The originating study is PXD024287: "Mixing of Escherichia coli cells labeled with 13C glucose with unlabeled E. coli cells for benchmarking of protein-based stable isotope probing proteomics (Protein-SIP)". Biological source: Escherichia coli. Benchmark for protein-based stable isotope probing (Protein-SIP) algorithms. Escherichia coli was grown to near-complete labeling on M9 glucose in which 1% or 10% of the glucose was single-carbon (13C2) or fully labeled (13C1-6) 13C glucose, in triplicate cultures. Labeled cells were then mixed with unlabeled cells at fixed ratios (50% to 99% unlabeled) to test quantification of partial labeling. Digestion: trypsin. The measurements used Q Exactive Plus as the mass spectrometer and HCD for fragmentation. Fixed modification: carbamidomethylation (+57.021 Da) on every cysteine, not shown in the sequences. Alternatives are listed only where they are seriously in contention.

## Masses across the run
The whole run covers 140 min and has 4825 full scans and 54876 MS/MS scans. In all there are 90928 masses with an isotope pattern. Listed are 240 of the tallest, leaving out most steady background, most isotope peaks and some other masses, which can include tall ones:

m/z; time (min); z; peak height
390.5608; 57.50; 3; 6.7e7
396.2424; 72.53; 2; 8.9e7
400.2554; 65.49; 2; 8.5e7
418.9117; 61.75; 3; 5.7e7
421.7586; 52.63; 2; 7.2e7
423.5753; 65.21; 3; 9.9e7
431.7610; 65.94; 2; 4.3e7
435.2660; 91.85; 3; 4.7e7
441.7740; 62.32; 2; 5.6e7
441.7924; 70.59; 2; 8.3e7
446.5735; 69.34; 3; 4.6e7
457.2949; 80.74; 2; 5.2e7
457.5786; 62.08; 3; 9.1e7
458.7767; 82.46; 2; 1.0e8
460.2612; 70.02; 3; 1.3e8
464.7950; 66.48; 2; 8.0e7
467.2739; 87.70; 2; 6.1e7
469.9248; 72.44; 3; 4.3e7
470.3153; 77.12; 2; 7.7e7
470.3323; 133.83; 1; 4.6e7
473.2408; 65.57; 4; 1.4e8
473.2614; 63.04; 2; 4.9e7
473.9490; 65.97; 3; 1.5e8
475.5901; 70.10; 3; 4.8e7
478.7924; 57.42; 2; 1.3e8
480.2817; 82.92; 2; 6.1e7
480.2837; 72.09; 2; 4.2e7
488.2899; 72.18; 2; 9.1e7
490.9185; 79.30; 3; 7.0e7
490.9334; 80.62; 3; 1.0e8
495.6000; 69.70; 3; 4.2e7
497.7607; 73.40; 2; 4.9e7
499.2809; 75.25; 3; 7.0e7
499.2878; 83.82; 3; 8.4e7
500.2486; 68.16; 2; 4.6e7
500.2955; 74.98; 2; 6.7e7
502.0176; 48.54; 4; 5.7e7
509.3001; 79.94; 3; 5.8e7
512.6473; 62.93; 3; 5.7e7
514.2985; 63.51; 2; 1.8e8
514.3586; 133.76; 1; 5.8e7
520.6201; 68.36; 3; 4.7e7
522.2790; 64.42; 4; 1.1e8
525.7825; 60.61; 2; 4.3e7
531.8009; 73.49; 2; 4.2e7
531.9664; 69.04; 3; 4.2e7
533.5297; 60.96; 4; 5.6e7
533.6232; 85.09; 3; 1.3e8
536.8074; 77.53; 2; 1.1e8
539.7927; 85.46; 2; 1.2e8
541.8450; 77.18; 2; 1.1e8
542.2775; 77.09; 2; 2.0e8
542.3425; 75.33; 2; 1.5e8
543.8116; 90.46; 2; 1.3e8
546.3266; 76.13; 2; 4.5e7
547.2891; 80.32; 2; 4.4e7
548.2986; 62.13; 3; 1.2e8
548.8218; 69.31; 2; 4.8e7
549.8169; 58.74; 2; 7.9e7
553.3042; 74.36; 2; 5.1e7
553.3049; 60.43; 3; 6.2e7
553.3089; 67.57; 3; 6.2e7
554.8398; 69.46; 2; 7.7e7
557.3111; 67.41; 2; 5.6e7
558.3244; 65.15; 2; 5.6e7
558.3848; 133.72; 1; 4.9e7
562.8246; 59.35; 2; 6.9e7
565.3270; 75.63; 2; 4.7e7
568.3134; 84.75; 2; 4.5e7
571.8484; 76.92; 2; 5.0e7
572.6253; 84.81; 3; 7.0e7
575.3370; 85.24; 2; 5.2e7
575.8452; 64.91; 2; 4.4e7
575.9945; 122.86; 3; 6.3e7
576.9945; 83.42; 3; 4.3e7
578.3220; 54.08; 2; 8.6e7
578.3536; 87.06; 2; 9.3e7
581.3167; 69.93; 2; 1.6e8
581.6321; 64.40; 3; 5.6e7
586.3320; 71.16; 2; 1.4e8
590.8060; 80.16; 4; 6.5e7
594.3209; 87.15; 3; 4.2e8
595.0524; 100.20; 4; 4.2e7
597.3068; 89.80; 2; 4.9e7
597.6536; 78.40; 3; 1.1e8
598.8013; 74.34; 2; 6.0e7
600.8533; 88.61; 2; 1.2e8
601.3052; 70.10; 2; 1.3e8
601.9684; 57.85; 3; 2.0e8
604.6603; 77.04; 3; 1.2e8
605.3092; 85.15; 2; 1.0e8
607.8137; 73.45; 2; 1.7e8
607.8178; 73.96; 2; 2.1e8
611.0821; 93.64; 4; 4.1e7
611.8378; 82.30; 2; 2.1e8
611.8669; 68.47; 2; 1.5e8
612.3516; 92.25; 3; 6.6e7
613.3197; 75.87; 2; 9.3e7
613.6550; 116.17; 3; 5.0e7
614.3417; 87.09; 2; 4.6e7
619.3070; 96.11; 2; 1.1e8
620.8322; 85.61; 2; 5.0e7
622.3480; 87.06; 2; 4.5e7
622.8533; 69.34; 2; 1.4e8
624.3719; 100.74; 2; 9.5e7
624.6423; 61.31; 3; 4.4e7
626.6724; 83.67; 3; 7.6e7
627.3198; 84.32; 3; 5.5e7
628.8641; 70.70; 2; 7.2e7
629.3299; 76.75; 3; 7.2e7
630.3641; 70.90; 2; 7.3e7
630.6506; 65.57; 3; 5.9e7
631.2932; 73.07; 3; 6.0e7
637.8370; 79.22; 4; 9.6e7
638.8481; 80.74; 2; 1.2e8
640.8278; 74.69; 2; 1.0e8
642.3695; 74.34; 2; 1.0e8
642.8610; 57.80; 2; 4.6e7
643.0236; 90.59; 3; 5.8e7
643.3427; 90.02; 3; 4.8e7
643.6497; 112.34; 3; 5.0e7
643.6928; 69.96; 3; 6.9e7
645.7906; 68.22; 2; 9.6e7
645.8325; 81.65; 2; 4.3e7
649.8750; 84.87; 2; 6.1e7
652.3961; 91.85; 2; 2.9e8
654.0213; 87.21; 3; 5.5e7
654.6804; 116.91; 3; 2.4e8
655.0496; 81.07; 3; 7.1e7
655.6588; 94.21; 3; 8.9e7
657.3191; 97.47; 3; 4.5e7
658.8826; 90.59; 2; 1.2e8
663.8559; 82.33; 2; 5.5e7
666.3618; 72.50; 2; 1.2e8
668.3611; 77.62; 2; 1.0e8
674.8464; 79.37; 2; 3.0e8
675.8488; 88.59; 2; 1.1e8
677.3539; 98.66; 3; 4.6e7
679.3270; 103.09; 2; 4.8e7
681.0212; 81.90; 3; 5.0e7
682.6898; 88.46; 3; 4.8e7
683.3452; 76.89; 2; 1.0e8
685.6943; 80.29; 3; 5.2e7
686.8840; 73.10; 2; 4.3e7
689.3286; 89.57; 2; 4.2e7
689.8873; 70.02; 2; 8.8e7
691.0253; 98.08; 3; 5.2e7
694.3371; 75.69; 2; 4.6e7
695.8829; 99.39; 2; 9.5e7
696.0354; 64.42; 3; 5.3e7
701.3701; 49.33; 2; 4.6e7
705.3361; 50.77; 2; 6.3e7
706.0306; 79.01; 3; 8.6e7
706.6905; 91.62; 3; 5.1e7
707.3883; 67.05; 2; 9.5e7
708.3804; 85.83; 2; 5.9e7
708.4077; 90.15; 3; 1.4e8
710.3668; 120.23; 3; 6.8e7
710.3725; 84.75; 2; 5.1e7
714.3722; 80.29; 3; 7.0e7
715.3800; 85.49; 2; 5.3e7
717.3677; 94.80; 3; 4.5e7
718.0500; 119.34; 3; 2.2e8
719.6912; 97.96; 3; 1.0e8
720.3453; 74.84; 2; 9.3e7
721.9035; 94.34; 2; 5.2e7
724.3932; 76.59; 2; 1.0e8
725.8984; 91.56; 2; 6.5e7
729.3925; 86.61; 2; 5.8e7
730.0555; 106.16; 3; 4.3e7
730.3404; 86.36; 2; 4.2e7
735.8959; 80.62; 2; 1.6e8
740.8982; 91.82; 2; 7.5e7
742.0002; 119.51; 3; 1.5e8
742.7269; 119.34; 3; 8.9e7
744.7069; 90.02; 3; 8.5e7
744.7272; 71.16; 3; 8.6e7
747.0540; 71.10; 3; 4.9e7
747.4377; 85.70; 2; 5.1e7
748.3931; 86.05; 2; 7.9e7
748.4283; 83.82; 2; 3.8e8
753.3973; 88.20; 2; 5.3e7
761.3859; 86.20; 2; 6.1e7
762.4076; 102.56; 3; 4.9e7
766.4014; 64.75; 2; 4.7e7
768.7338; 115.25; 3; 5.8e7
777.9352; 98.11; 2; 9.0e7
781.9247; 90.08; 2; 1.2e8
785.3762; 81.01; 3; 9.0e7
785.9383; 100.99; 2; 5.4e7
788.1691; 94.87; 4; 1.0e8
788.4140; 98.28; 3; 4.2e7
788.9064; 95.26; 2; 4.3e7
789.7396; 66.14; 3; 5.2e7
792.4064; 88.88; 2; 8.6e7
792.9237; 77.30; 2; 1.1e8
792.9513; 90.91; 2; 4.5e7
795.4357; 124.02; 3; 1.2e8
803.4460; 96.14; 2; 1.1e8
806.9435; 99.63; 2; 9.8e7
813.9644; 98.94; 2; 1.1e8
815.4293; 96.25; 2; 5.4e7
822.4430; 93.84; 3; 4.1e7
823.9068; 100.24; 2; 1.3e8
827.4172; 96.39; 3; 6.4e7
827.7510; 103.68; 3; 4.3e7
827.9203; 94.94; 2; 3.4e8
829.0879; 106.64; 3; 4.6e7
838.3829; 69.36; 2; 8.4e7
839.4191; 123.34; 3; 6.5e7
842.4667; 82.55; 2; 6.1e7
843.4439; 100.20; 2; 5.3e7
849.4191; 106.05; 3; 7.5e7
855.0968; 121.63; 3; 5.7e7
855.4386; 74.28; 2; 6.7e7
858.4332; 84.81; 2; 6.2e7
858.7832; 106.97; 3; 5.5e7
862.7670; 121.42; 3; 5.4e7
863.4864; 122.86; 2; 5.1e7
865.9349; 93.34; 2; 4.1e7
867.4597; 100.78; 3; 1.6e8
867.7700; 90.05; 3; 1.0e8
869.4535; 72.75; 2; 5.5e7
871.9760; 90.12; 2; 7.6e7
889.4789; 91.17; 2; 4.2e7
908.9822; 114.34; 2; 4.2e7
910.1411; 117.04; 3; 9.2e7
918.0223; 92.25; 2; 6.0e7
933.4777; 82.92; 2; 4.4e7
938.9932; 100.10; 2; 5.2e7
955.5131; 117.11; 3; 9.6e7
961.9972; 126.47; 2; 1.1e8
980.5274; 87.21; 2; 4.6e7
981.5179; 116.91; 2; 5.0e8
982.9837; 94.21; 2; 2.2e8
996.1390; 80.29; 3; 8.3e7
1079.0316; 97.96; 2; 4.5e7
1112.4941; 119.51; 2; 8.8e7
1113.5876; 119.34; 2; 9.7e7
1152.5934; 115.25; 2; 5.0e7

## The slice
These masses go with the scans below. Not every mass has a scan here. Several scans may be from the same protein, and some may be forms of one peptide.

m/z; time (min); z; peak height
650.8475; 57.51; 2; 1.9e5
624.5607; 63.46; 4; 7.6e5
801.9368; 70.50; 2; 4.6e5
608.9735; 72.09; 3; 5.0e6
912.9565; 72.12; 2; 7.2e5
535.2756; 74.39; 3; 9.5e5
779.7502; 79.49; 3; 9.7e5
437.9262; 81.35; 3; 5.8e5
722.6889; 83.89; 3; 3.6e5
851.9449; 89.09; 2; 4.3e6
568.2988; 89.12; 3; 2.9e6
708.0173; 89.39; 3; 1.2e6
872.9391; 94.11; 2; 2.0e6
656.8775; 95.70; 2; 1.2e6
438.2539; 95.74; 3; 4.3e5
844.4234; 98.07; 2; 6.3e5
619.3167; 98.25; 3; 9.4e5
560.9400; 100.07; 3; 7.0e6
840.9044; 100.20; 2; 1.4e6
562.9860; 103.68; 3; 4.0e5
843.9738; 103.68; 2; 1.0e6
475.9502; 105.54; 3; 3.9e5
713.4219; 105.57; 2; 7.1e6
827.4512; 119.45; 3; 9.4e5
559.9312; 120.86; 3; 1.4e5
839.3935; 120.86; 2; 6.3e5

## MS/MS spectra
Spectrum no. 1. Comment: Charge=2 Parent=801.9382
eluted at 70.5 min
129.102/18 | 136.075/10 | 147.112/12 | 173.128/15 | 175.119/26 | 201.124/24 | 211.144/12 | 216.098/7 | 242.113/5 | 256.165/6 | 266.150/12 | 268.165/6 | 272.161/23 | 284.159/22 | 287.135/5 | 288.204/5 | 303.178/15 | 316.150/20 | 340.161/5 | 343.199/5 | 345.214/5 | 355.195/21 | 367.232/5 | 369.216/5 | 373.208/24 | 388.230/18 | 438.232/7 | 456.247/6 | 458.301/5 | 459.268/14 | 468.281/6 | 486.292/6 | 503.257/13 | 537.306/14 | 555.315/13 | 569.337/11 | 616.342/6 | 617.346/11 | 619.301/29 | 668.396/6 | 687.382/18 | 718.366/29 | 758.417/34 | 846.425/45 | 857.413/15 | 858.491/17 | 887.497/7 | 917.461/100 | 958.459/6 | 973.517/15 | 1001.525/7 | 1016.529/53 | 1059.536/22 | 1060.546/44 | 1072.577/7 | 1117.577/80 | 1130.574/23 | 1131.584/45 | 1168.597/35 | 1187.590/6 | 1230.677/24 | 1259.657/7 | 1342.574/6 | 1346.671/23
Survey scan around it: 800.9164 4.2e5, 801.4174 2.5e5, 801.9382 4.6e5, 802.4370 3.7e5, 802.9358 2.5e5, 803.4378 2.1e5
Marked peaks: y1 +R at 175.119, y2 +Q at 303.178, y4 +GV at 459.268, y5 +C at 619.301, y6 +V at 718.366, y7 +Q at 846.425, y8 +A at 917.461, y9 +V at 1016.529, y10 +T at 1117.577, b2 +LS at 201.124, b4 +TA at 373.208, b5 +L at 486.292, b3-H2O at 284.159, b4-H2O at 355.195, b5-H2O at 468.281, b7-H2O at 668.396, a2 at 173.128, a4 at 345.214, a5 at 458.301, internal TVA at 272.161
Call: LSTALTVAQVCGVQR, 99%
Source protein: Uncharacterized protein YciW (yciW, P76035)
Looks chimeric with: AAISQASDVAALDNVR, charge 2, m/z 800.92; its peaks: b3 at 256.165, b4 at 343.199, y3 at 388.230, y4 at 503.257, y5 at 616.342, y6 at 687.382, y7 at 758.417, y10 at 1059.536, y11 at 1130.574

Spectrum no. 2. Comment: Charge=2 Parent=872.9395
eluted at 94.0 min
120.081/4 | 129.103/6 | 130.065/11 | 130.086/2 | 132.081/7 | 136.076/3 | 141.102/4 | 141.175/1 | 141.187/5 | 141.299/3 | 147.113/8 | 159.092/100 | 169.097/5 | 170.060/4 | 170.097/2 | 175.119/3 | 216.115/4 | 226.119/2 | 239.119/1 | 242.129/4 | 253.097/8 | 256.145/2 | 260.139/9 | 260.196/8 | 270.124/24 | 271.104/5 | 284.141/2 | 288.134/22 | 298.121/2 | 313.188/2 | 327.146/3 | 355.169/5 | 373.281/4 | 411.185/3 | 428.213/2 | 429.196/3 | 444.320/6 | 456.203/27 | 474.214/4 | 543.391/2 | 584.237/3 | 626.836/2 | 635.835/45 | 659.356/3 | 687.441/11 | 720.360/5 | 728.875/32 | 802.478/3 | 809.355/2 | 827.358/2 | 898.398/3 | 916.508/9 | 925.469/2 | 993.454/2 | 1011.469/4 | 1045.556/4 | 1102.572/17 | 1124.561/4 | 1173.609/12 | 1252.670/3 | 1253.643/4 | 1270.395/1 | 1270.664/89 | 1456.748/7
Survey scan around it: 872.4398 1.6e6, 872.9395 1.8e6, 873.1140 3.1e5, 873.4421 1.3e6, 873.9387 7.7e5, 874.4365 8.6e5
Marked peaks: no assignments
Call: not identified

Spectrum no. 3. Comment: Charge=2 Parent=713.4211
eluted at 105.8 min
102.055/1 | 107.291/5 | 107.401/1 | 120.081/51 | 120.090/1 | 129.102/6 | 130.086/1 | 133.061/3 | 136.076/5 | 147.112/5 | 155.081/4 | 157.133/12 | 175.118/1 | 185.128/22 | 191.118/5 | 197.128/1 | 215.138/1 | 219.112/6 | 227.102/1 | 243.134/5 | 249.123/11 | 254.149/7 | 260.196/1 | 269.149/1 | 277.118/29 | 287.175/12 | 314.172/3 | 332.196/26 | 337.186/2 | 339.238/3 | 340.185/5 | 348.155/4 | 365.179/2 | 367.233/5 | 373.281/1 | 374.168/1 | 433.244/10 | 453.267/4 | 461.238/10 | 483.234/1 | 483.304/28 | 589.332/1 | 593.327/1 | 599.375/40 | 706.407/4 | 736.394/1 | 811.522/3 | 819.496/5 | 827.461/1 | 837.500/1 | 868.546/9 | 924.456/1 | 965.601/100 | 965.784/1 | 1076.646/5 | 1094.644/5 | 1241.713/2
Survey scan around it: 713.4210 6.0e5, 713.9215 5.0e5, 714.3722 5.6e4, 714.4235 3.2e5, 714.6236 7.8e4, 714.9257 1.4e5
Marked peaks: y1 +K at 147.112, y2 +L at 260.196, y3 +L at 373.281, y5 +PE at 599.375, y7 +VI at 811.522, y8 +G at 868.546, y9 +P at 965.601, y9++ at 483.304, y10 +E at 1094.644, y11 +F at 1241.713, b2 +LA at 185.128, b3 +F at 332.196, b4 +E at 461.238, b8 at 827.461, y1-H2O at 129.102, y1-NH3 at 130.086, a2 at 157.133, a4 at 433.244, internal PG at 155.081, internal AF-CO at 191.118, internal EL-CO at 215.138, internal AF at 219.112, internal EP at 227.102, internal EL at 243.134, internal FE-CO at 249.123, internal PGV at 254.149, internal FE at 277.118, internal IPE at 340.185, internal AFE at 348.155, internal PGVI at 367.233, internal FEP at 374.168, internal IPEL at 453.267, internal PGVIPE at 593.327, Imm-E at 102.055, Imm-F at 120.081
Call: LAFEPGVIPELLK, 99%
Source protein: Histidine biosynthesis bifunctional protein HisB (hisB, P06987)

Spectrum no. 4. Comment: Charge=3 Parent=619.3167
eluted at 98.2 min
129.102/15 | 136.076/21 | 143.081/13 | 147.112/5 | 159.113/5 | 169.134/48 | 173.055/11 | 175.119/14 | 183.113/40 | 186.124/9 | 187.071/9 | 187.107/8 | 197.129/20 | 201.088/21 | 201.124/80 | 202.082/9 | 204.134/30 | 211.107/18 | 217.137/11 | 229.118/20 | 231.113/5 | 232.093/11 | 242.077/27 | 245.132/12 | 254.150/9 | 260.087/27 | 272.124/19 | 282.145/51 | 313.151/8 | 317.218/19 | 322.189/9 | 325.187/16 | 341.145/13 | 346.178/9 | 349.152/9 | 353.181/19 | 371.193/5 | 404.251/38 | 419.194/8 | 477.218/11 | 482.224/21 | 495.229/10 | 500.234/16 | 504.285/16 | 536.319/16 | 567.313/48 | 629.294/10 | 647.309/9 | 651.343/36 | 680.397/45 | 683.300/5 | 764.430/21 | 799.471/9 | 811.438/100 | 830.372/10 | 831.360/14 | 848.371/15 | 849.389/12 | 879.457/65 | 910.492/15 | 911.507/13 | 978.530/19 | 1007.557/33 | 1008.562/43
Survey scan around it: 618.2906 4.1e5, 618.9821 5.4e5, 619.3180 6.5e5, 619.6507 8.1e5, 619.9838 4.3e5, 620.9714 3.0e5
Marked peaks: y1 +K at 147.112, y2 +G at 204.134, y3 +I at 317.218, y3++ at 159.113, y4 +S at 404.251, y5 +Y at 567.313, y6 +L at 680.397, y7 +M at 811.438, y9 +PV at 1007.557, y9++ at 504.285, b2 +EV at 229.118, b4 +AA at 371.193, b5 +E at 500.234, b6 +F at 647.309, b8 +SN at 848.371, y1-H2O at 129.102, y2-H2O at 186.124, y2-NH3 at 187.107, b2-H2O at 211.107, b3-H2O at 282.145, b4-H2O at 353.181, b5-H2O at 482.224, b6-H2O at 629.294, b8-H2O at 830.372, a2 at 201.124, internal AA at 143.081, internal PV-CO at 169.134, internal PV at 197.129, internal AE at 201.088, internal SN at 202.082, internal ML-CO at 217.137, internal ML at 245.132, internal AAE at 272.124, internal FSN at 349.152, internal AAEF at 419.194, internal MLYS at 495.229, Imm-Y at 136.076, y9 isotope at 1008.562
Call: EVAAEFSNPVMLYSIGK with an M+1 precursor, 99%
Source protein: Sulfate adenylyltransferase subunit 2 (cysD, Q8X7X4)

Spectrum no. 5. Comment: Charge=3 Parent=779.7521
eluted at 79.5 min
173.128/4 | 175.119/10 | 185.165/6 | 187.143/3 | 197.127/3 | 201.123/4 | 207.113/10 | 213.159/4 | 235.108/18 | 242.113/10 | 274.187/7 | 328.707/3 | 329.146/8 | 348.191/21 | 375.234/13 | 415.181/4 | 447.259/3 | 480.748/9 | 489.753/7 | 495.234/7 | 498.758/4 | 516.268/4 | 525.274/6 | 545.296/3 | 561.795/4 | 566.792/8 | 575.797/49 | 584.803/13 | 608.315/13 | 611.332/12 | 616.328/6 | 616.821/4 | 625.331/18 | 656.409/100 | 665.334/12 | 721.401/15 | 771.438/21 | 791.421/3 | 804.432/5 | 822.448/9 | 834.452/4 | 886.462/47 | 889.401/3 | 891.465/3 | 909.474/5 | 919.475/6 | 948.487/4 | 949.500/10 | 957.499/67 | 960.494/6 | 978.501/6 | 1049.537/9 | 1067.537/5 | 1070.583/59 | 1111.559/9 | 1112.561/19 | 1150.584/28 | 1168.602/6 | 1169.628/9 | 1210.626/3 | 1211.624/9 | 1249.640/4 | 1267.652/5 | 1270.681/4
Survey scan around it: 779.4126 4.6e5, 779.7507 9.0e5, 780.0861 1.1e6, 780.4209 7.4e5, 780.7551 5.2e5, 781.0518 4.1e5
Marked peaks: y1 +R at 175.119, y2 +V at 274.187, y3 +T at 375.234, y6 +PAL at 656.409, y6++ at 328.707, y7 +D at 771.438, y8 +D at 886.462, y9 +A at 957.499, y10 +L at 1070.583, y12 +TV at 1270.681, b5 at 495.234, b6 +I at 608.315, b7 +L at 721.401, b8 +T at 822.448, b9 +S at 909.474, b10++ +S at 498.758, b11 +A at 1067.537, b12 +T at 1168.602, b12++ at 584.803, b13 +V at 1267.652, b8-H2O at 804.432, b9-H2O at 891.465, b10-H2O at 978.501, b10-H2O++ at 489.753, b11-H2O at 1049.537, b11-H2O++ at 525.274, b12-H2O at 1150.584, b12-H2O++ at 575.797, b13-H2O at 1249.640, b13-H2O++ at 625.331, internal TV-CO at 173.128, internal VL-CO at 185.165, internal TV at 201.123, internal VL at 213.159, internal LADD at 415.181
Call: AQSHAILTSSATVLADDPALTVR, 99%
Source protein: Riboflavin biosynthesis protein RibD (ribD, P25539)

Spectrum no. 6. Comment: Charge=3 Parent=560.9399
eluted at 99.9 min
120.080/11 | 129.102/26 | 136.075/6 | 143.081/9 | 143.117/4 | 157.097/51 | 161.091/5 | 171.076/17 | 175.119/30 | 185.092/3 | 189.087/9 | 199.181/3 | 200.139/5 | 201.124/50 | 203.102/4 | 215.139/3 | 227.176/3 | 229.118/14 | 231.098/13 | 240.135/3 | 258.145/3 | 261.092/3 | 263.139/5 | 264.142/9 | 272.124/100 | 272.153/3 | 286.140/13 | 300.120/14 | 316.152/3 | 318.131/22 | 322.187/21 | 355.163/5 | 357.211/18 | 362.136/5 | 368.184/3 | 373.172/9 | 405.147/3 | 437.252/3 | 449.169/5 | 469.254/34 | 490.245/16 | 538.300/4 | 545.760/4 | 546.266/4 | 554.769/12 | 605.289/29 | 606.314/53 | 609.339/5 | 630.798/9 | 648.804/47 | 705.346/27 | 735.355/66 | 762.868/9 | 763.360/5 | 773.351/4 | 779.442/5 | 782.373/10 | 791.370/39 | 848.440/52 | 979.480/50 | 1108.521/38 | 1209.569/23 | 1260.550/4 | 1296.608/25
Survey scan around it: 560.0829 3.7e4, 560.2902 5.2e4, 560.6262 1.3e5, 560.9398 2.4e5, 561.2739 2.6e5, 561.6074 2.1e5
Marked peaks: y1 +R at 175.119, y2 +F at 322.187, y3 +F at 469.254, y4 +H at 606.314, y5 +E at 735.355, y5++ at 368.184, y6 +I at 848.440, y7 +M at 979.480, y7++ at 490.245, y8 +E at 1108.521, y8++ at 554.769, y9 +T at 1209.569, y9++ at 605.289, y10 +S at 1296.608, y10++ at 648.804, y11++ +L at 705.346, y13++ +GD at 791.370, b2 +VG at 157.097, b3 +D at 272.124, y8-H2O++ at 545.760, a2 at 129.102, internal ST-CO at 161.091, internal ST-H2O at 171.076, internal ST at 189.087, internal LS at 201.124, internal TE-CO at 203.102, internal DL at 229.118, internal TE at 231.098, internal EM at 261.092, internal GDL at 286.140, internal STE-H2O at 300.120, internal DLS at 316.152, internal STE at 318.131, internal TEM at 362.136, internal GDLS at 373.172, internal STEM at 449.169, Imm-F at 120.080, y8-H2O++ isotope at 546.266
Call: VGDLSTEMIEHFFR, 99%
Source protein: Histidine biosynthesis bifunctional protein HisB (hisB, P06987)

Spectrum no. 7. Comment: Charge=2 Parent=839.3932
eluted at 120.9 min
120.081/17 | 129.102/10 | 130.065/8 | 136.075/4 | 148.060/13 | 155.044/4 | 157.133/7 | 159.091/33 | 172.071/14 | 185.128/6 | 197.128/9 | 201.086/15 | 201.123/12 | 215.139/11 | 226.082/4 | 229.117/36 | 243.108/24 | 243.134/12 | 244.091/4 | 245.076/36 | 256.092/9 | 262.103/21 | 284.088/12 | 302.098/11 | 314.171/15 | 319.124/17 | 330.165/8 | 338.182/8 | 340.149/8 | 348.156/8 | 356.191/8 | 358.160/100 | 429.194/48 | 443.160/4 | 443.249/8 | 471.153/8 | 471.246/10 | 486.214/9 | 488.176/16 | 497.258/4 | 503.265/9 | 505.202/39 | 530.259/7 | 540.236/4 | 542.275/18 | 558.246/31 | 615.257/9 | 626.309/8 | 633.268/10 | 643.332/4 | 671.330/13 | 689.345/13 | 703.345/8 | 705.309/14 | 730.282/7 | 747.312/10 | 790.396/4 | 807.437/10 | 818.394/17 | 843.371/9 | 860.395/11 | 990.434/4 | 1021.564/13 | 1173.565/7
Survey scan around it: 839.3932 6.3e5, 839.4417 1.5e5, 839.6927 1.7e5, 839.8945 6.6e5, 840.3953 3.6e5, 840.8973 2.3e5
Marked peaks: y1 +E at 148.060, y2 +N at 262.103, y3 +G at 319.124, y4 +W at 505.202, y5 +Q at 633.268, y6 +N at 747.312, y7 +L at 860.395, b2 +ID at 229.117, b3 +E at 358.160, b4 +I at 471.246, b5 +A at 542.275, b6 +E at 671.330, b7 +F at 818.394, b10 +LNQ at 1173.565, y2-H2O at 244.091, y2-NH3 at 245.076, y3-NH3 at 302.098, y4-NH3 at 488.176, y5-H2O at 615.257, y6-NH3 at 730.282, y7-NH3 at 843.371, y8-NH3 at 990.434, b3-H2O at 340.149, a2 at 201.123, a3 at 330.165, a4 at 443.249, a6 at 643.332, a7 at 790.396, internal IA-CO at 157.133, internal GN at 172.071, internal IA at 185.128, internal AE at 201.086, internal EI-CO at 215.139, internal NQ at 243.108, internal EI at 243.134, internal EIA at 314.171, internal AEF at 348.156, internal LNQ at 356.191, internal DEIA at 429.194, Imm-F at 120.081, Imm-W at 159.091
Call: IDEIAEFLNQWGNE, 99%
Source protein: Uncharacterized protein YmjA (ymjA, P0ACV8)

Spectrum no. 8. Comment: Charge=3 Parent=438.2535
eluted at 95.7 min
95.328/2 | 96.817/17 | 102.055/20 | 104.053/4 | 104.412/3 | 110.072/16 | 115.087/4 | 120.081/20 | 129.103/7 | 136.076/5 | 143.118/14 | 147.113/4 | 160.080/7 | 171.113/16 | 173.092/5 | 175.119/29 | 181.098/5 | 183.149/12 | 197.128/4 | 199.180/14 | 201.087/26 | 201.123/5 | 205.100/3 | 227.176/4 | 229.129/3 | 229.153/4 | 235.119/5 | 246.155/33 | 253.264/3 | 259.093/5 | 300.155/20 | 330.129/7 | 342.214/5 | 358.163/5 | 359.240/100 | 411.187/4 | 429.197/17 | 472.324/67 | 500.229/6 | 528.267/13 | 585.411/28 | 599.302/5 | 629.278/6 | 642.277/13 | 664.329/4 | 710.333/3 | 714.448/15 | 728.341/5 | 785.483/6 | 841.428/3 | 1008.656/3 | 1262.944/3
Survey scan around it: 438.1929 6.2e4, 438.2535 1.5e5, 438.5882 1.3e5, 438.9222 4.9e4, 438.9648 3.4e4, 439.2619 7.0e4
Marked peaks: y1 +R at 175.119, y2 +A at 246.155, y3 +L at 359.240, y4 +L at 472.324, y5 +L at 585.411, y6 +E at 714.448, y7 +A at 785.483, b2 +VA at 171.113, b3 +E at 300.155, b4 +E at 429.197, b5 +V at 528.267, b6 +A at 599.302, b7 +E at 728.341, b8 +L at 841.428, y2-NH3 at 229.129, y3-NH3 at 342.214, b4-H2O at 411.187, b7-H2O at 710.333, a2 at 143.118, internal AE-CO at 173.092, internal LL-CO at 199.180, internal AE at 201.087, internal LL at 227.176, internal EE at 259.093, internal AEE at 330.129, internal EEV at 358.163, Imm-E at 102.055
Call: VAEEVAELLLAR, 99%
Source protein: Dihydroneopterin aldolase (folB, P0AC16)

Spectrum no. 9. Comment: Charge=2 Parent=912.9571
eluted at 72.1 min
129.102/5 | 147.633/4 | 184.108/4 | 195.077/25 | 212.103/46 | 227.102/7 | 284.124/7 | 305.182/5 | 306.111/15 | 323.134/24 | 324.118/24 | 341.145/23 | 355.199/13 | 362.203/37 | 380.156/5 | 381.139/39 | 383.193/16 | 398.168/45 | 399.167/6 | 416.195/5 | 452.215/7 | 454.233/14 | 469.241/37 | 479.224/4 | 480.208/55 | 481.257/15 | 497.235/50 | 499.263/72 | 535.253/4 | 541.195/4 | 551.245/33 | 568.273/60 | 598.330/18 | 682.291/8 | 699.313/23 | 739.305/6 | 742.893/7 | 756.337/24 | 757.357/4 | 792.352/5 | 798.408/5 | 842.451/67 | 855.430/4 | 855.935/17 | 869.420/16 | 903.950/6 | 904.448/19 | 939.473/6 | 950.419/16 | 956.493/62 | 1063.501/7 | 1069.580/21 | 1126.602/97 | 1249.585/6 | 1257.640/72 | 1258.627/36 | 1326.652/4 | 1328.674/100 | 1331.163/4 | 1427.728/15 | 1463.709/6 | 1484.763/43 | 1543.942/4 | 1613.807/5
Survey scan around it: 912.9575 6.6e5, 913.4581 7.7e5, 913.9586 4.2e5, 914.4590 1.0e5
Marked peaks: y3 +SAK at 305.182, y4 +G at 362.203, y5 +H at 499.263, y6 +V at 598.330, y8 +PF at 842.451, y9 +N at 956.493, y10 +I at 1069.580, y11 +G at 1126.602, y12 +M at 1257.640, y13 +A at 1328.674, y15 +GV at 1484.763, y15++ at 742.893, y16 +E at 1613.807, y17++ +P at 855.935, b2 +NP at 212.103, b3 +E at 341.145, b4 +G at 398.168, b5 +V at 497.235, b6 +A at 568.273, b7 +M at 699.313, b8 +G at 756.337, b9 +I at 869.420, b13 at 1326.652, b14 +H at 1463.709, y1-H2O at 129.102, y5-H2O at 481.257, y9-NH3 at 939.473, y16-H2O++ at 798.408, b2-NH3 at 195.077, b3-H2O at 323.134, b3-NH3 at 324.118, b4-H2O at 380.156, b4-NH3 at 381.139, b5-H2O at 479.224, b5-NH3 at 480.208, b6-NH3 at 551.245, b7-NH3 at 682.291, b8-NH3 at 739.305, a2 at 184.108, a5 at 469.241, precursor-H2O++ at 903.950, precursor-NH3++ at 904.448, internal PE at 227.102, internal PEG at 284.124, internal PEGV at 383.193, internal MGIN at 416.195, internal PEGVA at 454.233
Call: NPEGVAMGINPFVHGSAK, 99%
Source protein: Sulfate adenylyltransferase subunit 2 (cysD, Q8X7X4)

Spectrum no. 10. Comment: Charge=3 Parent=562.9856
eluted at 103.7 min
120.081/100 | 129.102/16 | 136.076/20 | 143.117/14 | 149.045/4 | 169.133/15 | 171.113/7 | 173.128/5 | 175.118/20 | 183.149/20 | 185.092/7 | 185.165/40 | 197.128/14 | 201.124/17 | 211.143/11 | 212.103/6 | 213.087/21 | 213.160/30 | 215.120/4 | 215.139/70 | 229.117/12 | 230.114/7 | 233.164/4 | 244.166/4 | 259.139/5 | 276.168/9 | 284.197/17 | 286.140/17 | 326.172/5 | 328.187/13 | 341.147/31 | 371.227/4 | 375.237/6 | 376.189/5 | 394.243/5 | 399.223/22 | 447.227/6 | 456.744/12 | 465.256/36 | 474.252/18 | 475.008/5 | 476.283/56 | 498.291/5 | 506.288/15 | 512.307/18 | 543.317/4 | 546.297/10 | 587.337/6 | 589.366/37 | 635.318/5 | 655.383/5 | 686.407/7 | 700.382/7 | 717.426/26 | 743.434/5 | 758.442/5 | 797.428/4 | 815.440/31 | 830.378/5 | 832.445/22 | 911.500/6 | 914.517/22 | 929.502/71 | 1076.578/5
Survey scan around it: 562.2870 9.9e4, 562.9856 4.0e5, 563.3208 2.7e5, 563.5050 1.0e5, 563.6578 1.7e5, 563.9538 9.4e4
Marked peaks: y1 +R at 175.118, y2 +T at 276.168, y3 +V at 375.237, y4 +T at 476.283, y5 +L at 589.366, y6 +Q at 717.426, y7 +D at 832.445, y8 +P at 929.502, y8++ at 465.256, y9 +F at 1076.578, b2 +VL at 213.160, b3 +A at 284.197, b5 +VD at 498.291, b7 +LF at 758.442, y2-NH3 at 259.139, y8-H2O at 911.500, y8-NH3++ at 456.744, a2 at 185.165, internal AV-CO at 143.117, internal AV at 171.113, internal TV-CO at 173.128, internal PD-CO at 185.092, internal LT-H2O at 197.128, internal TV at 201.124, internal PD at 213.087, internal LT at 215.139, internal DL at 229.117, internal AVD at 286.140, internal VDL at 328.187, internal PDQ at 341.147, internal DLF at 376.189, internal LAVD at 399.223, Imm-F at 120.081
Call: VLAVDLFPDQLTVTR, 99%
Source protein: Uncharacterized protein YciW (yciW, P76035)

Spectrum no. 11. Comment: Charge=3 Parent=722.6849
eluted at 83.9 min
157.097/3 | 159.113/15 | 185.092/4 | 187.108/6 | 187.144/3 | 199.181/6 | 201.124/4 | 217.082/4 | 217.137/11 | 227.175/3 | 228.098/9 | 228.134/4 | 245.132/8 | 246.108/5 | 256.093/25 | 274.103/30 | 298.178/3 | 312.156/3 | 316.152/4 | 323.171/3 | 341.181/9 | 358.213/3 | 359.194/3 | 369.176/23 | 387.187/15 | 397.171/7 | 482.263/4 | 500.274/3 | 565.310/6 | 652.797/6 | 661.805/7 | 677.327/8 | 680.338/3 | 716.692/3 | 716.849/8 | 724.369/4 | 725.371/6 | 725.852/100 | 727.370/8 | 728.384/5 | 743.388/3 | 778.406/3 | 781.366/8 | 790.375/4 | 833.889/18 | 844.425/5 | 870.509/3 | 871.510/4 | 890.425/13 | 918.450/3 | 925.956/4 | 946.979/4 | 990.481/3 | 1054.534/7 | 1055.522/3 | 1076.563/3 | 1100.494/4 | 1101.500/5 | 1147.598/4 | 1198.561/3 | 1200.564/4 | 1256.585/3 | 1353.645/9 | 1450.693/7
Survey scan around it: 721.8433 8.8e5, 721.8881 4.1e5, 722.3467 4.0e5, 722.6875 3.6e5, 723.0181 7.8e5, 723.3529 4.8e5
Marked peaks: y4 at 565.310, y5 +D at 680.338, y8 +FQV at 1054.534, y10 +SD at 1256.585, y11 +P at 1353.645, y11++ at 677.327, y12 +P at 1450.693, y12++ at 725.852, y13++ +E at 790.375, y14++ +S at 833.889, y15++ +I at 890.425, y16++ +L at 946.979, b3 +DGT at 274.103, b4 +L at 387.187, b5 +I at 500.274, y12-H2O++ at 716.849, y13-H2O++ at 781.366, b3-H2O at 256.093, b4-H2O at 369.176, b5-H2O at 482.263, a3 at 246.108, a4 at 359.194, internal PS-CO at 157.097, internal PS at 185.092, internal LI-CO at 199.181, internal IS at 201.124, internal SE at 217.082, internal LI at 227.175, internal QV at 228.134, internal PPSD at 397.171
Call: DGTLISEPPSDFQVDRFDK, 99%
Source protein: Histidine biosynthesis bifunctional protein HisB (hisB, P06987)

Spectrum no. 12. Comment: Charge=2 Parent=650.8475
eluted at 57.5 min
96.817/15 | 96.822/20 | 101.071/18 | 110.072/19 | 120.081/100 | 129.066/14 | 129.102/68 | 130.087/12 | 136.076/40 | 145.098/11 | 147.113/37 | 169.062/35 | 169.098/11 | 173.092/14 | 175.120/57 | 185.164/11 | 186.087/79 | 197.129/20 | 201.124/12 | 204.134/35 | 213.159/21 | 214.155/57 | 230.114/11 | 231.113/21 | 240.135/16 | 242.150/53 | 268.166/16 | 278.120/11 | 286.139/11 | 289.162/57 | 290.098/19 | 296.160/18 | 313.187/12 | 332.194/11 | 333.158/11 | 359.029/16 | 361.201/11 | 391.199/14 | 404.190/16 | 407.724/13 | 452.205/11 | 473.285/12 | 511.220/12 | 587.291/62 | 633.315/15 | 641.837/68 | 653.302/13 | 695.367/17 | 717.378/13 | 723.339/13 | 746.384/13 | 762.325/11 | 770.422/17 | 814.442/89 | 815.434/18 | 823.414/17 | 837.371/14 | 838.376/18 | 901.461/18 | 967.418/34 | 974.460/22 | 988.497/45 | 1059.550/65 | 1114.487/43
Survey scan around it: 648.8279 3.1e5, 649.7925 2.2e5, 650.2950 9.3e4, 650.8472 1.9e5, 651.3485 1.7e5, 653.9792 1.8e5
Marked peaks: y1 +R at 175.120, y2 +N at 289.162, y3 +D at 404.190, y6 +SII at 717.378, y7 +P at 814.442, y7++ at 407.724, y8 +S at 901.461, y9 +S at 988.497, y10 +A at 1059.550, b2 +QL at 242.150, b3 +A at 313.187, b3-NH3 at 296.160, a1 at 101.071, a2 at 214.155, precursor-H2O++ at 641.837
Call: QLASSPSIIDNR, 99%
Source protein: Uncharacterized protein YciW (yciW, P76035)

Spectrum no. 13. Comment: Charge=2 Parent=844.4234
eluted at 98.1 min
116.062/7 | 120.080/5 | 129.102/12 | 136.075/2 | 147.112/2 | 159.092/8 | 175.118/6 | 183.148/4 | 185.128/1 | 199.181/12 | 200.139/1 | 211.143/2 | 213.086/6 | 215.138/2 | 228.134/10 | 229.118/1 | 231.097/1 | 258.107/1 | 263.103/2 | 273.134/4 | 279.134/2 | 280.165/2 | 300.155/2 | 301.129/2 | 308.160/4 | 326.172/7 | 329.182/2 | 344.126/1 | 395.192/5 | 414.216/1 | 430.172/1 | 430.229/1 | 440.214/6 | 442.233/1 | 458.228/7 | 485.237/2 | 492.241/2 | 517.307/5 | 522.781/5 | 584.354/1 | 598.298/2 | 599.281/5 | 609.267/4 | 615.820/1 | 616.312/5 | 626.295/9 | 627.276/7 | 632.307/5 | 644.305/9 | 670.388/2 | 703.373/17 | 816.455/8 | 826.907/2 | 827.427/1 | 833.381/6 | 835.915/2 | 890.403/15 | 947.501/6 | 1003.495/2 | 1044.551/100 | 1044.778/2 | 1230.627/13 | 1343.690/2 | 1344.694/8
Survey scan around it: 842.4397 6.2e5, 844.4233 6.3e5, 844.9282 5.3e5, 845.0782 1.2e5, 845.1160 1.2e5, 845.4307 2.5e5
Marked peaks: y1 +R at 175.118, y4 +QLT at 517.307, y6 +GE at 703.373, y7 +I at 816.455, y8 +M at 947.501, y9 +P at 1044.551, y9++ at 522.781, y10 +W at 1230.627, y10++ at 615.820, y11 +N at 1344.694, b2 +ET at 231.097, b4 +LN at 458.228, b5 +W at 644.305, b2-H2O at 213.086, b3-H2O at 326.172, b4-H2O at 440.214, b5-H2O at 626.295, b5-NH3 at 627.276, a4 at 430.229, a5 at 616.312, precursor-NH3++ at 835.915, internal LN-CO at 200.139, internal TL at 215.138, internal LN at 228.134, internal EQ at 258.107, internal NW-CO at 273.134, internal IGE at 300.155, internal NW at 301.129, internal TLN at 329.182, internal LNW at 414.216, Imm-W at 159.092
Call: ETLNWPMIGEQLTR, 99%
Source protein: Histidine biosynthesis bifunctional protein HisB (hisB, P06987)

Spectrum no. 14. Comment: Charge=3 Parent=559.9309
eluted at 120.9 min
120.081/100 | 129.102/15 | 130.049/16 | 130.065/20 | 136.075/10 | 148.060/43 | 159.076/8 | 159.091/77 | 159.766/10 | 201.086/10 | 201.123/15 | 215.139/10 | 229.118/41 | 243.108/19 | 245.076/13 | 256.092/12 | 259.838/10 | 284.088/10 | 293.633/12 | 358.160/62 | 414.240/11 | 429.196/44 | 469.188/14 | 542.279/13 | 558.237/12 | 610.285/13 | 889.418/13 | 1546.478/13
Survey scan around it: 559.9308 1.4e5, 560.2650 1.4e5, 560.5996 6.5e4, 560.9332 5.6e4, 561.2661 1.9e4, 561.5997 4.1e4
Same neutral mass as scan 7, at another charge and at about the same time. Shared peaks include scan 7's b2, b3, b5 and y1.
Marked peaks: y1 +E at 148.060, b2 +ID at 229.118, b3 +E at 358.160, b5 +IA at 542.279, y1-H2O at 130.049, y2-NH3 at 245.076, a2 at 201.123, internal AE at 201.086, internal NQ at 243.108, internal DEIA at 429.196, Imm-F at 120.081, Imm-W at 159.091
Call: IDEIAEFLNQWGNE, 90%
Source protein: Uncharacterized protein YmjA (ymjA, P0ACV8)

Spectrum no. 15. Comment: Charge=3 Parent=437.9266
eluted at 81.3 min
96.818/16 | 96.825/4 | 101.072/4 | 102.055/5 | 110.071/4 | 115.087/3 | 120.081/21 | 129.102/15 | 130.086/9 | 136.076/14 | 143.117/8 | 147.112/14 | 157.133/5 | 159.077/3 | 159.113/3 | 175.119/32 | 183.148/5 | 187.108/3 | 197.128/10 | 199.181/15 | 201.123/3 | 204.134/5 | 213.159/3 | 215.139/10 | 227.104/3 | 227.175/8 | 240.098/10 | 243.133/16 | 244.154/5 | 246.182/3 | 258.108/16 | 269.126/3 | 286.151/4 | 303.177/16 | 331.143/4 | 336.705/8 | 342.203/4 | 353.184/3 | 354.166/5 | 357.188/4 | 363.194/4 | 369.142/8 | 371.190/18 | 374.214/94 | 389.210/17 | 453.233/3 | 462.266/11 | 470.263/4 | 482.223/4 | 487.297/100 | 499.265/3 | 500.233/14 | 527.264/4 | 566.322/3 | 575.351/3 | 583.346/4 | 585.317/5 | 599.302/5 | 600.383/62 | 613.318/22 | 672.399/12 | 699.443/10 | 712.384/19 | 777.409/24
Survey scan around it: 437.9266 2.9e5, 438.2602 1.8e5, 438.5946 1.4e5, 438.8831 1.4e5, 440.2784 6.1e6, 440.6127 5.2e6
Marked peaks: y1 +R at 175.119, y2 +Q at 303.177, y3 +A at 374.214, y4 +L at 487.297, y4++ at 244.154, y5 +L at 600.383, y6 +V at 699.443, b2 +LE at 243.133, b3 +Q at 371.190, b4 +E at 500.233, b5 +L at 613.318, b6 +V at 712.384, y2-NH3 at 286.151, y3-NH3 at 357.188, b3-H2O at 353.184, b3-NH3 at 354.166, b4-H2O at 482.223, a2 at 215.139, internal LL-CO at 199.181, internal LV at 213.159, internal LL at 227.175, internal EQ-H2O at 240.098, internal EQ at 258.108, internal ELV at 342.203, internal QELV at 470.263, Imm-Q at 101.072, Imm-E at 102.055
Call: LEQELVLLAQR, 99%
Source protein: Endoribonuclease YicC (yicC, P23839)

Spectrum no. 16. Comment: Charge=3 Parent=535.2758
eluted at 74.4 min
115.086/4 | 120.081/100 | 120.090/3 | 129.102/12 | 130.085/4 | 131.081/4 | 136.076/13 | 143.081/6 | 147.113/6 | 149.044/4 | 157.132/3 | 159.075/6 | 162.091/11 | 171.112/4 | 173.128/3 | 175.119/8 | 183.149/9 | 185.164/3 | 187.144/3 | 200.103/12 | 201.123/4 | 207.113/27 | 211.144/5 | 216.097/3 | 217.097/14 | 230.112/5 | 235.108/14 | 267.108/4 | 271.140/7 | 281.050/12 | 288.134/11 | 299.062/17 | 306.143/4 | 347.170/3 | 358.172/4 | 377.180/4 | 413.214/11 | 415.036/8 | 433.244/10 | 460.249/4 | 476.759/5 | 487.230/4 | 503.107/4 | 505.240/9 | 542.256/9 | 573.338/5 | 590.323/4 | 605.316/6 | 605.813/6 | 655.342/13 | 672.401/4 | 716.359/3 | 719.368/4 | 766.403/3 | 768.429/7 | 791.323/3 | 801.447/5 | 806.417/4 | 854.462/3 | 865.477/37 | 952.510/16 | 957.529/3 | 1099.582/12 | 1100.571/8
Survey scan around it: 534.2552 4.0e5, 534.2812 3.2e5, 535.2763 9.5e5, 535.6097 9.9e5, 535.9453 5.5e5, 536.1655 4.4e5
Marked peaks: y1 +K at 147.113, y3 +HE at 413.214, y3++ at 207.113, y4 +E at 542.256, y5 +L at 655.342, y6 +L at 768.429, y7 +P at 865.477, y7++ at 433.244, y8 +S at 952.510, y8++ at 476.759, y9 +F at 1099.582, b2 +FS at 235.108, b3 +A at 306.143, b4 +A at 377.180, b5 +Q at 505.240, y1-H2O at 129.102, y1-NH3 at 130.085, y10-H2O++ at 605.316, y10-NH3++ at 605.813, b2-H2O at 217.097, b3-H2O at 288.134, b5-H2O at 487.230, internal AA-CO at 115.086, internal SA-CO at 131.081, internal AA at 143.081, internal SA at 159.075, internal PL-CO at 183.149, internal AQ at 200.103, internal PL at 211.144, internal SAA at 230.112, internal EH at 267.108, internal AAQ at 271.140, internal AQF at 347.170, internal SAAQ at 358.172, internal PLLEHE at 719.368, Imm-F at 120.081
Call: FSAAQFSPLLEHEK, 99%
Source protein: Uncharacterized protein YciW (yciW, P76035)

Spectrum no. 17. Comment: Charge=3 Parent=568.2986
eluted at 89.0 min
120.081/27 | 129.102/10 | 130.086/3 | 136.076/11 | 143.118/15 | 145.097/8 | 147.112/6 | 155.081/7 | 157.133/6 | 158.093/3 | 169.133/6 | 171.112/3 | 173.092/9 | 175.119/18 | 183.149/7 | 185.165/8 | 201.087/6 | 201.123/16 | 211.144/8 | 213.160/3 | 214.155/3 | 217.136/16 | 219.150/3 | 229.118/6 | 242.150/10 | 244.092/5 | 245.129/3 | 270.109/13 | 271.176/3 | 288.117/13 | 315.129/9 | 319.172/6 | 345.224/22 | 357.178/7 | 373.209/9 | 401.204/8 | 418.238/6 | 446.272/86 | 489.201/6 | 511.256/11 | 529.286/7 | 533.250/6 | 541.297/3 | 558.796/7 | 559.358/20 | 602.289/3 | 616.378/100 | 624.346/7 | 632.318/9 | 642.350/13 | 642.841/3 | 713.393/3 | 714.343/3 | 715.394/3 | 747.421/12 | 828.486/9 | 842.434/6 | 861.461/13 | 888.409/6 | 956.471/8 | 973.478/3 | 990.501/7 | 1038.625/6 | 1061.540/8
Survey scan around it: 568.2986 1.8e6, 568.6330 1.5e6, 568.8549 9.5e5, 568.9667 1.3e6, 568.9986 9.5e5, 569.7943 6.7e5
Marked peaks: y1 +R at 175.119, y3 +GL at 345.224, y4 +T at 446.272, y5 +I at 559.358, y6 +G at 616.378, y7 +M at 747.421, y8 +N at 861.461, y9 +E at 990.501, y10 +A at 1061.540, b2 +AT at 173.092, b3 +D at 288.117, b4 +I at 401.204, b6 +QL at 642.350, b7 +A at 713.393, b8 +E at 842.434, b9 +N at 956.471, y1-NH3 at 158.093, y2-NH3 at 271.176, y9-NH3 at 973.478, y12-H2O++ at 642.841, b2-H2O at 155.081, b3-H2O at 270.109, b5-H2O at 511.256, b6-H2O at 624.346, a2 at 145.097, a4 at 373.209, internal GI-CO at 143.118, internal GI at 171.112, internal AE at 201.087, internal DI-CO at 201.123, internal IQ-CO at 214.155, internal DI at 229.118, internal IQ at 242.150, internal EN at 244.092, internal AEN at 315.129, internal DIQ at 357.178
Call: ATDIQLAENMGITGLR, 99%
Source protein: Histidine biosynthesis bifunctional protein HisB (hisB, P06987)

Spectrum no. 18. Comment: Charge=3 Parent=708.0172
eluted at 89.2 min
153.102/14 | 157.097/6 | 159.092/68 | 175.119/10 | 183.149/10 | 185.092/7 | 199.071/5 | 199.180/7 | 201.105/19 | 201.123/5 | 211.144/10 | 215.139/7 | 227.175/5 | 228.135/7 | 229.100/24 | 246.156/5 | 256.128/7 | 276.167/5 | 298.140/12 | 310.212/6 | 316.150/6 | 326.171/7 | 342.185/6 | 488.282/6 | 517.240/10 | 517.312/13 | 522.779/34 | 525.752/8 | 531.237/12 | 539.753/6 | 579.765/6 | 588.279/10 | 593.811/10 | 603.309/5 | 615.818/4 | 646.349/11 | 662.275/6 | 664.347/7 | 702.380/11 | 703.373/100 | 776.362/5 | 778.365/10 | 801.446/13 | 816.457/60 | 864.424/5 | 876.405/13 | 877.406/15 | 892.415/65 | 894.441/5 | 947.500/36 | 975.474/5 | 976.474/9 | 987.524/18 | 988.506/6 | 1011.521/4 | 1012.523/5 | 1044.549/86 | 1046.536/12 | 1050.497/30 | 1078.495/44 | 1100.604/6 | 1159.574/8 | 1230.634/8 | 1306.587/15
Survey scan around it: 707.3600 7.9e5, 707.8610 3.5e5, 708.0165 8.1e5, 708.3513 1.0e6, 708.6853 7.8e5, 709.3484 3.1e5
Against scan 13, this peptide measures about 434.20 Da heavier. The peaks in common include that scan's y4, y6, y7, y8, y9, y9++, y10 and y10++. Moved by the same mass: that scan's b4 to 892.415 (b7 here), b5 to 1078.495 (b8 here).
Marked peaks: y1 +R at 175.119, y2 +T at 276.167, y4 +QL at 517.312, y5 +E at 646.349, y6 +G at 703.373, y7 +I at 816.457, y8 +M at 947.500, y9 +P at 1044.549, y9++ at 522.779, y10 +W at 1230.634, y10++ at 615.818, b6 at 778.365, b7 +N at 892.415, b8 +W at 1078.495, b8++ at 539.753, b9++ +P at 588.279, b10 +M at 1306.587, b8-NH3++ at 531.237, b9-NH3++ at 579.765, a7 at 864.424, a8 at 1050.497, internal PM-CO at 201.105, internal TL at 215.139, internal LN at 228.135, internal PM at 229.100, internal PMI at 342.185, Imm-W at 159.092
Call: YDRETLNWPMIGEQLTR, 99%
Source protein: Histidine biosynthesis bifunctional protein HisB (hisB, P06987)

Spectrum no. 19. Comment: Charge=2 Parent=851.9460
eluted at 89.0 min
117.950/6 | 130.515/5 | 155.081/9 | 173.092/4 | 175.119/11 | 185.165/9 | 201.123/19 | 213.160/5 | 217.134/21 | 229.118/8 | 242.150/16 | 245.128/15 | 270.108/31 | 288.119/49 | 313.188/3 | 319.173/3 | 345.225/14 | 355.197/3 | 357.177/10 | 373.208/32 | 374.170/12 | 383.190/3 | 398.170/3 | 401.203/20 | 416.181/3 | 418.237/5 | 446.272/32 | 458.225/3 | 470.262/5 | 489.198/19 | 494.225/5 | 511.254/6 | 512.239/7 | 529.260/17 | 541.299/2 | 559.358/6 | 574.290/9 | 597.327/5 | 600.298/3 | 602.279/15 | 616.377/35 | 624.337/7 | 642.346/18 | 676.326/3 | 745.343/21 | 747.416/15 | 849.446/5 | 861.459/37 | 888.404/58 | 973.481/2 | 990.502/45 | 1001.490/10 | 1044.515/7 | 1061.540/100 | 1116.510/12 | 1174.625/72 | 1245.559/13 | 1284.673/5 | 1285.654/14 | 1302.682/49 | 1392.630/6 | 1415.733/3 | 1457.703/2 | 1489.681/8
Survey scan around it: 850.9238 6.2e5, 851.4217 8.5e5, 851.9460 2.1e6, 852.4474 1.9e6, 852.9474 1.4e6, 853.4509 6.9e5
Same neutral mass as scan 17, in a different charge state and at about the same time. Recurring here: scan 17's y3, y4, y5, y6, y7, y8, y9 and y10.
Marked peaks: y1 +R at 175.119, y3 +GL at 345.225, y4 +T at 446.272, y5 +I at 559.358, y6 +G at 616.377, y7 +M at 747.416, y8 +N at 861.459, y9 +E at 990.502, y10 +A at 1061.540, y11 +L at 1174.625, y12 +Q at 1302.682, b2 +AT at 173.092, b3 +D at 288.119, b4 +I at 401.203, b5 +Q at 529.260, b6 +L at 642.346, y9-NH3 at 973.481, y10-NH3 at 1044.515, y12-H2O at 1284.673, y12-NH3 at 1285.654, b2-H2O at 155.081, b3-H2O at 270.108, b4-H2O at 383.190, b5-H2O at 511.254, b5-NH3 at 512.239, b6-H2O at 624.337, a4 at 373.208, internal DI-CO at 201.123, internal DI at 229.118, internal IQ at 242.150, internal QLA at 313.188, internal DIQ at 357.177, internal TDIQ at 458.225, internal DIQL at 470.262
Call: ATDIQLAENMGITGLR, 99%
Source protein: Histidine biosynthesis bifunctional protein HisB (hisB, P06987)
Looks chimeric with: LVPFEDLPDEEVGSR, charge 2, m/z 851.42; its peaks: b2 at 213.160, y3 at 319.173, y6 at 676.326, y8 at 888.404, y9 at 1001.490, y10 at 1116.510, y11 at 1245.559, y12 at 1392.630, y13 at 1489.681

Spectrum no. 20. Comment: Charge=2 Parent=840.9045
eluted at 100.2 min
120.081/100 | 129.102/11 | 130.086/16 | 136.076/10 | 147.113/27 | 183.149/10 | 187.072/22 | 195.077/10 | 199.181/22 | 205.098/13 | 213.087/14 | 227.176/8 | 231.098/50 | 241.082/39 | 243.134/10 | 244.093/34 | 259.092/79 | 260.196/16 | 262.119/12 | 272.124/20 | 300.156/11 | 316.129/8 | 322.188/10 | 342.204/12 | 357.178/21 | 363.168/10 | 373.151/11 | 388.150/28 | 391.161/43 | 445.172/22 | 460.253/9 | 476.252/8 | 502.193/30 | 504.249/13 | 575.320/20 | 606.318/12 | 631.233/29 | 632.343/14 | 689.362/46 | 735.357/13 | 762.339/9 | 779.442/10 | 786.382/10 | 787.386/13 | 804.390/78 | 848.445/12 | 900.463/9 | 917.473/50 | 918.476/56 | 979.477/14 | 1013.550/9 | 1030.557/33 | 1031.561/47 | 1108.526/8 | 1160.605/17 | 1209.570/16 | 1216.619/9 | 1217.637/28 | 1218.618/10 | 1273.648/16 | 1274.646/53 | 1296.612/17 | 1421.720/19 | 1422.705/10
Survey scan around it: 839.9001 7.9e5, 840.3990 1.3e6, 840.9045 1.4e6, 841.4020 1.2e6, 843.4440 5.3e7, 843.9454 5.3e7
Same neutral mass as scan 6, at another charge and at about the same time. Shared peaks include that scan's y2, y4, y5, y6, y7, y8, y9 and y10.
Marked peaks: y2 +FR at 322.188, y4 +HF at 606.318, y5 +E at 735.357, y6 +I at 848.445, y7 +M at 979.477, y8 +E at 1108.526, y9 +T at 1209.570, y10 +S at 1296.612, b3 +VGD at 272.124, a2 at 129.102, Imm-F at 120.081
Call: VGDLSTEMIEHFFR, 99%
Source protein: Histidine biosynthesis bifunctional protein HisB (hisB, P06987)

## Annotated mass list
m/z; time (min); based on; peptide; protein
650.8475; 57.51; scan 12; QLASSPSIIDNR; yciW
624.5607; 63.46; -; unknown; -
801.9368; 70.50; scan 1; LSTALTVAQVCGVQR; yciW
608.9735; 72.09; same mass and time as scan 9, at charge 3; NPEGVAMGINPFVHGSAK; cysD
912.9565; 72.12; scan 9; NPEGVAMGINPFVHGSAK; cysD
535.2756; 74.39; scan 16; FSAAQFSPLLEHEK; yciW
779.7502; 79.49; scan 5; AQSHAILTSSATVLADDPALTVR; ribD
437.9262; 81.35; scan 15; LEQELVLLAQR; yicC
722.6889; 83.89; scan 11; DGTLISEPPSDFQVDRFDK; hisB
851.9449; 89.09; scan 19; ATDIQLAENMGITGLR; hisB
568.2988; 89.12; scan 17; ATDIQLAENMGITGLR; hisB
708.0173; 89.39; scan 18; YDRETLNWPMIGEQLTR; hisB
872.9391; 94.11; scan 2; unknown; -
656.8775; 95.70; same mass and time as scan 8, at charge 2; VAEEVAELLLAR; folB
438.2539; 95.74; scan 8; VAEEVAELLLAR; folB
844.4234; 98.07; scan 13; ETLNWPMIGEQLTR; hisB
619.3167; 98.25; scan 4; EVAAEFSNPVMLYSIGK with an M+1 precursor; cysD
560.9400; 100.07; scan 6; VGDLSTEMIEHFFR; hisB
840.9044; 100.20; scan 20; VGDLSTEMIEHFFR; hisB
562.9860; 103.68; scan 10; VLAVDLFPDQLTVTR; yciW
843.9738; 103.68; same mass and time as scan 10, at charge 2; VLAVDLFPDQLTVTR; yciW
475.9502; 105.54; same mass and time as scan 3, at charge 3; LAFEPGVIPELLK; hisB
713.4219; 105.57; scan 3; LAFEPGVIPELLK; hisB
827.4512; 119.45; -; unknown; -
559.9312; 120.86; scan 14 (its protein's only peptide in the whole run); IDEIAEFLNQWGNE; ymjA (rests on one peptide)
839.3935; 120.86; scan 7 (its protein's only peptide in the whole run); IDEIAEFLNQWGNE; ymjA (rests on one peptide)

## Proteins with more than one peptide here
- Scans 1, 10, 12 and 16: 4 peptides of Uncharacterized protein YciW (yciW, P76035). These scans cover residues 62-76, 86-100, 134-145 and 333-346 of its 375 residues.
- Scans 3, 6, 11, 13, 17, 18, 19 and 20: 6 peptides of Histidine biosynthesis bifunctional protein HisB (hisB, P06987). These scans cover residues 11-42, 132-164 and 290-303 of its 355 residues.
- Scans 4 and 9: 2 peptides of Sulfate adenylyltransferase subunit 2 (cysD, Q8X7X4). These scans cover residues 22-38 and 92-109 of its 302 residues.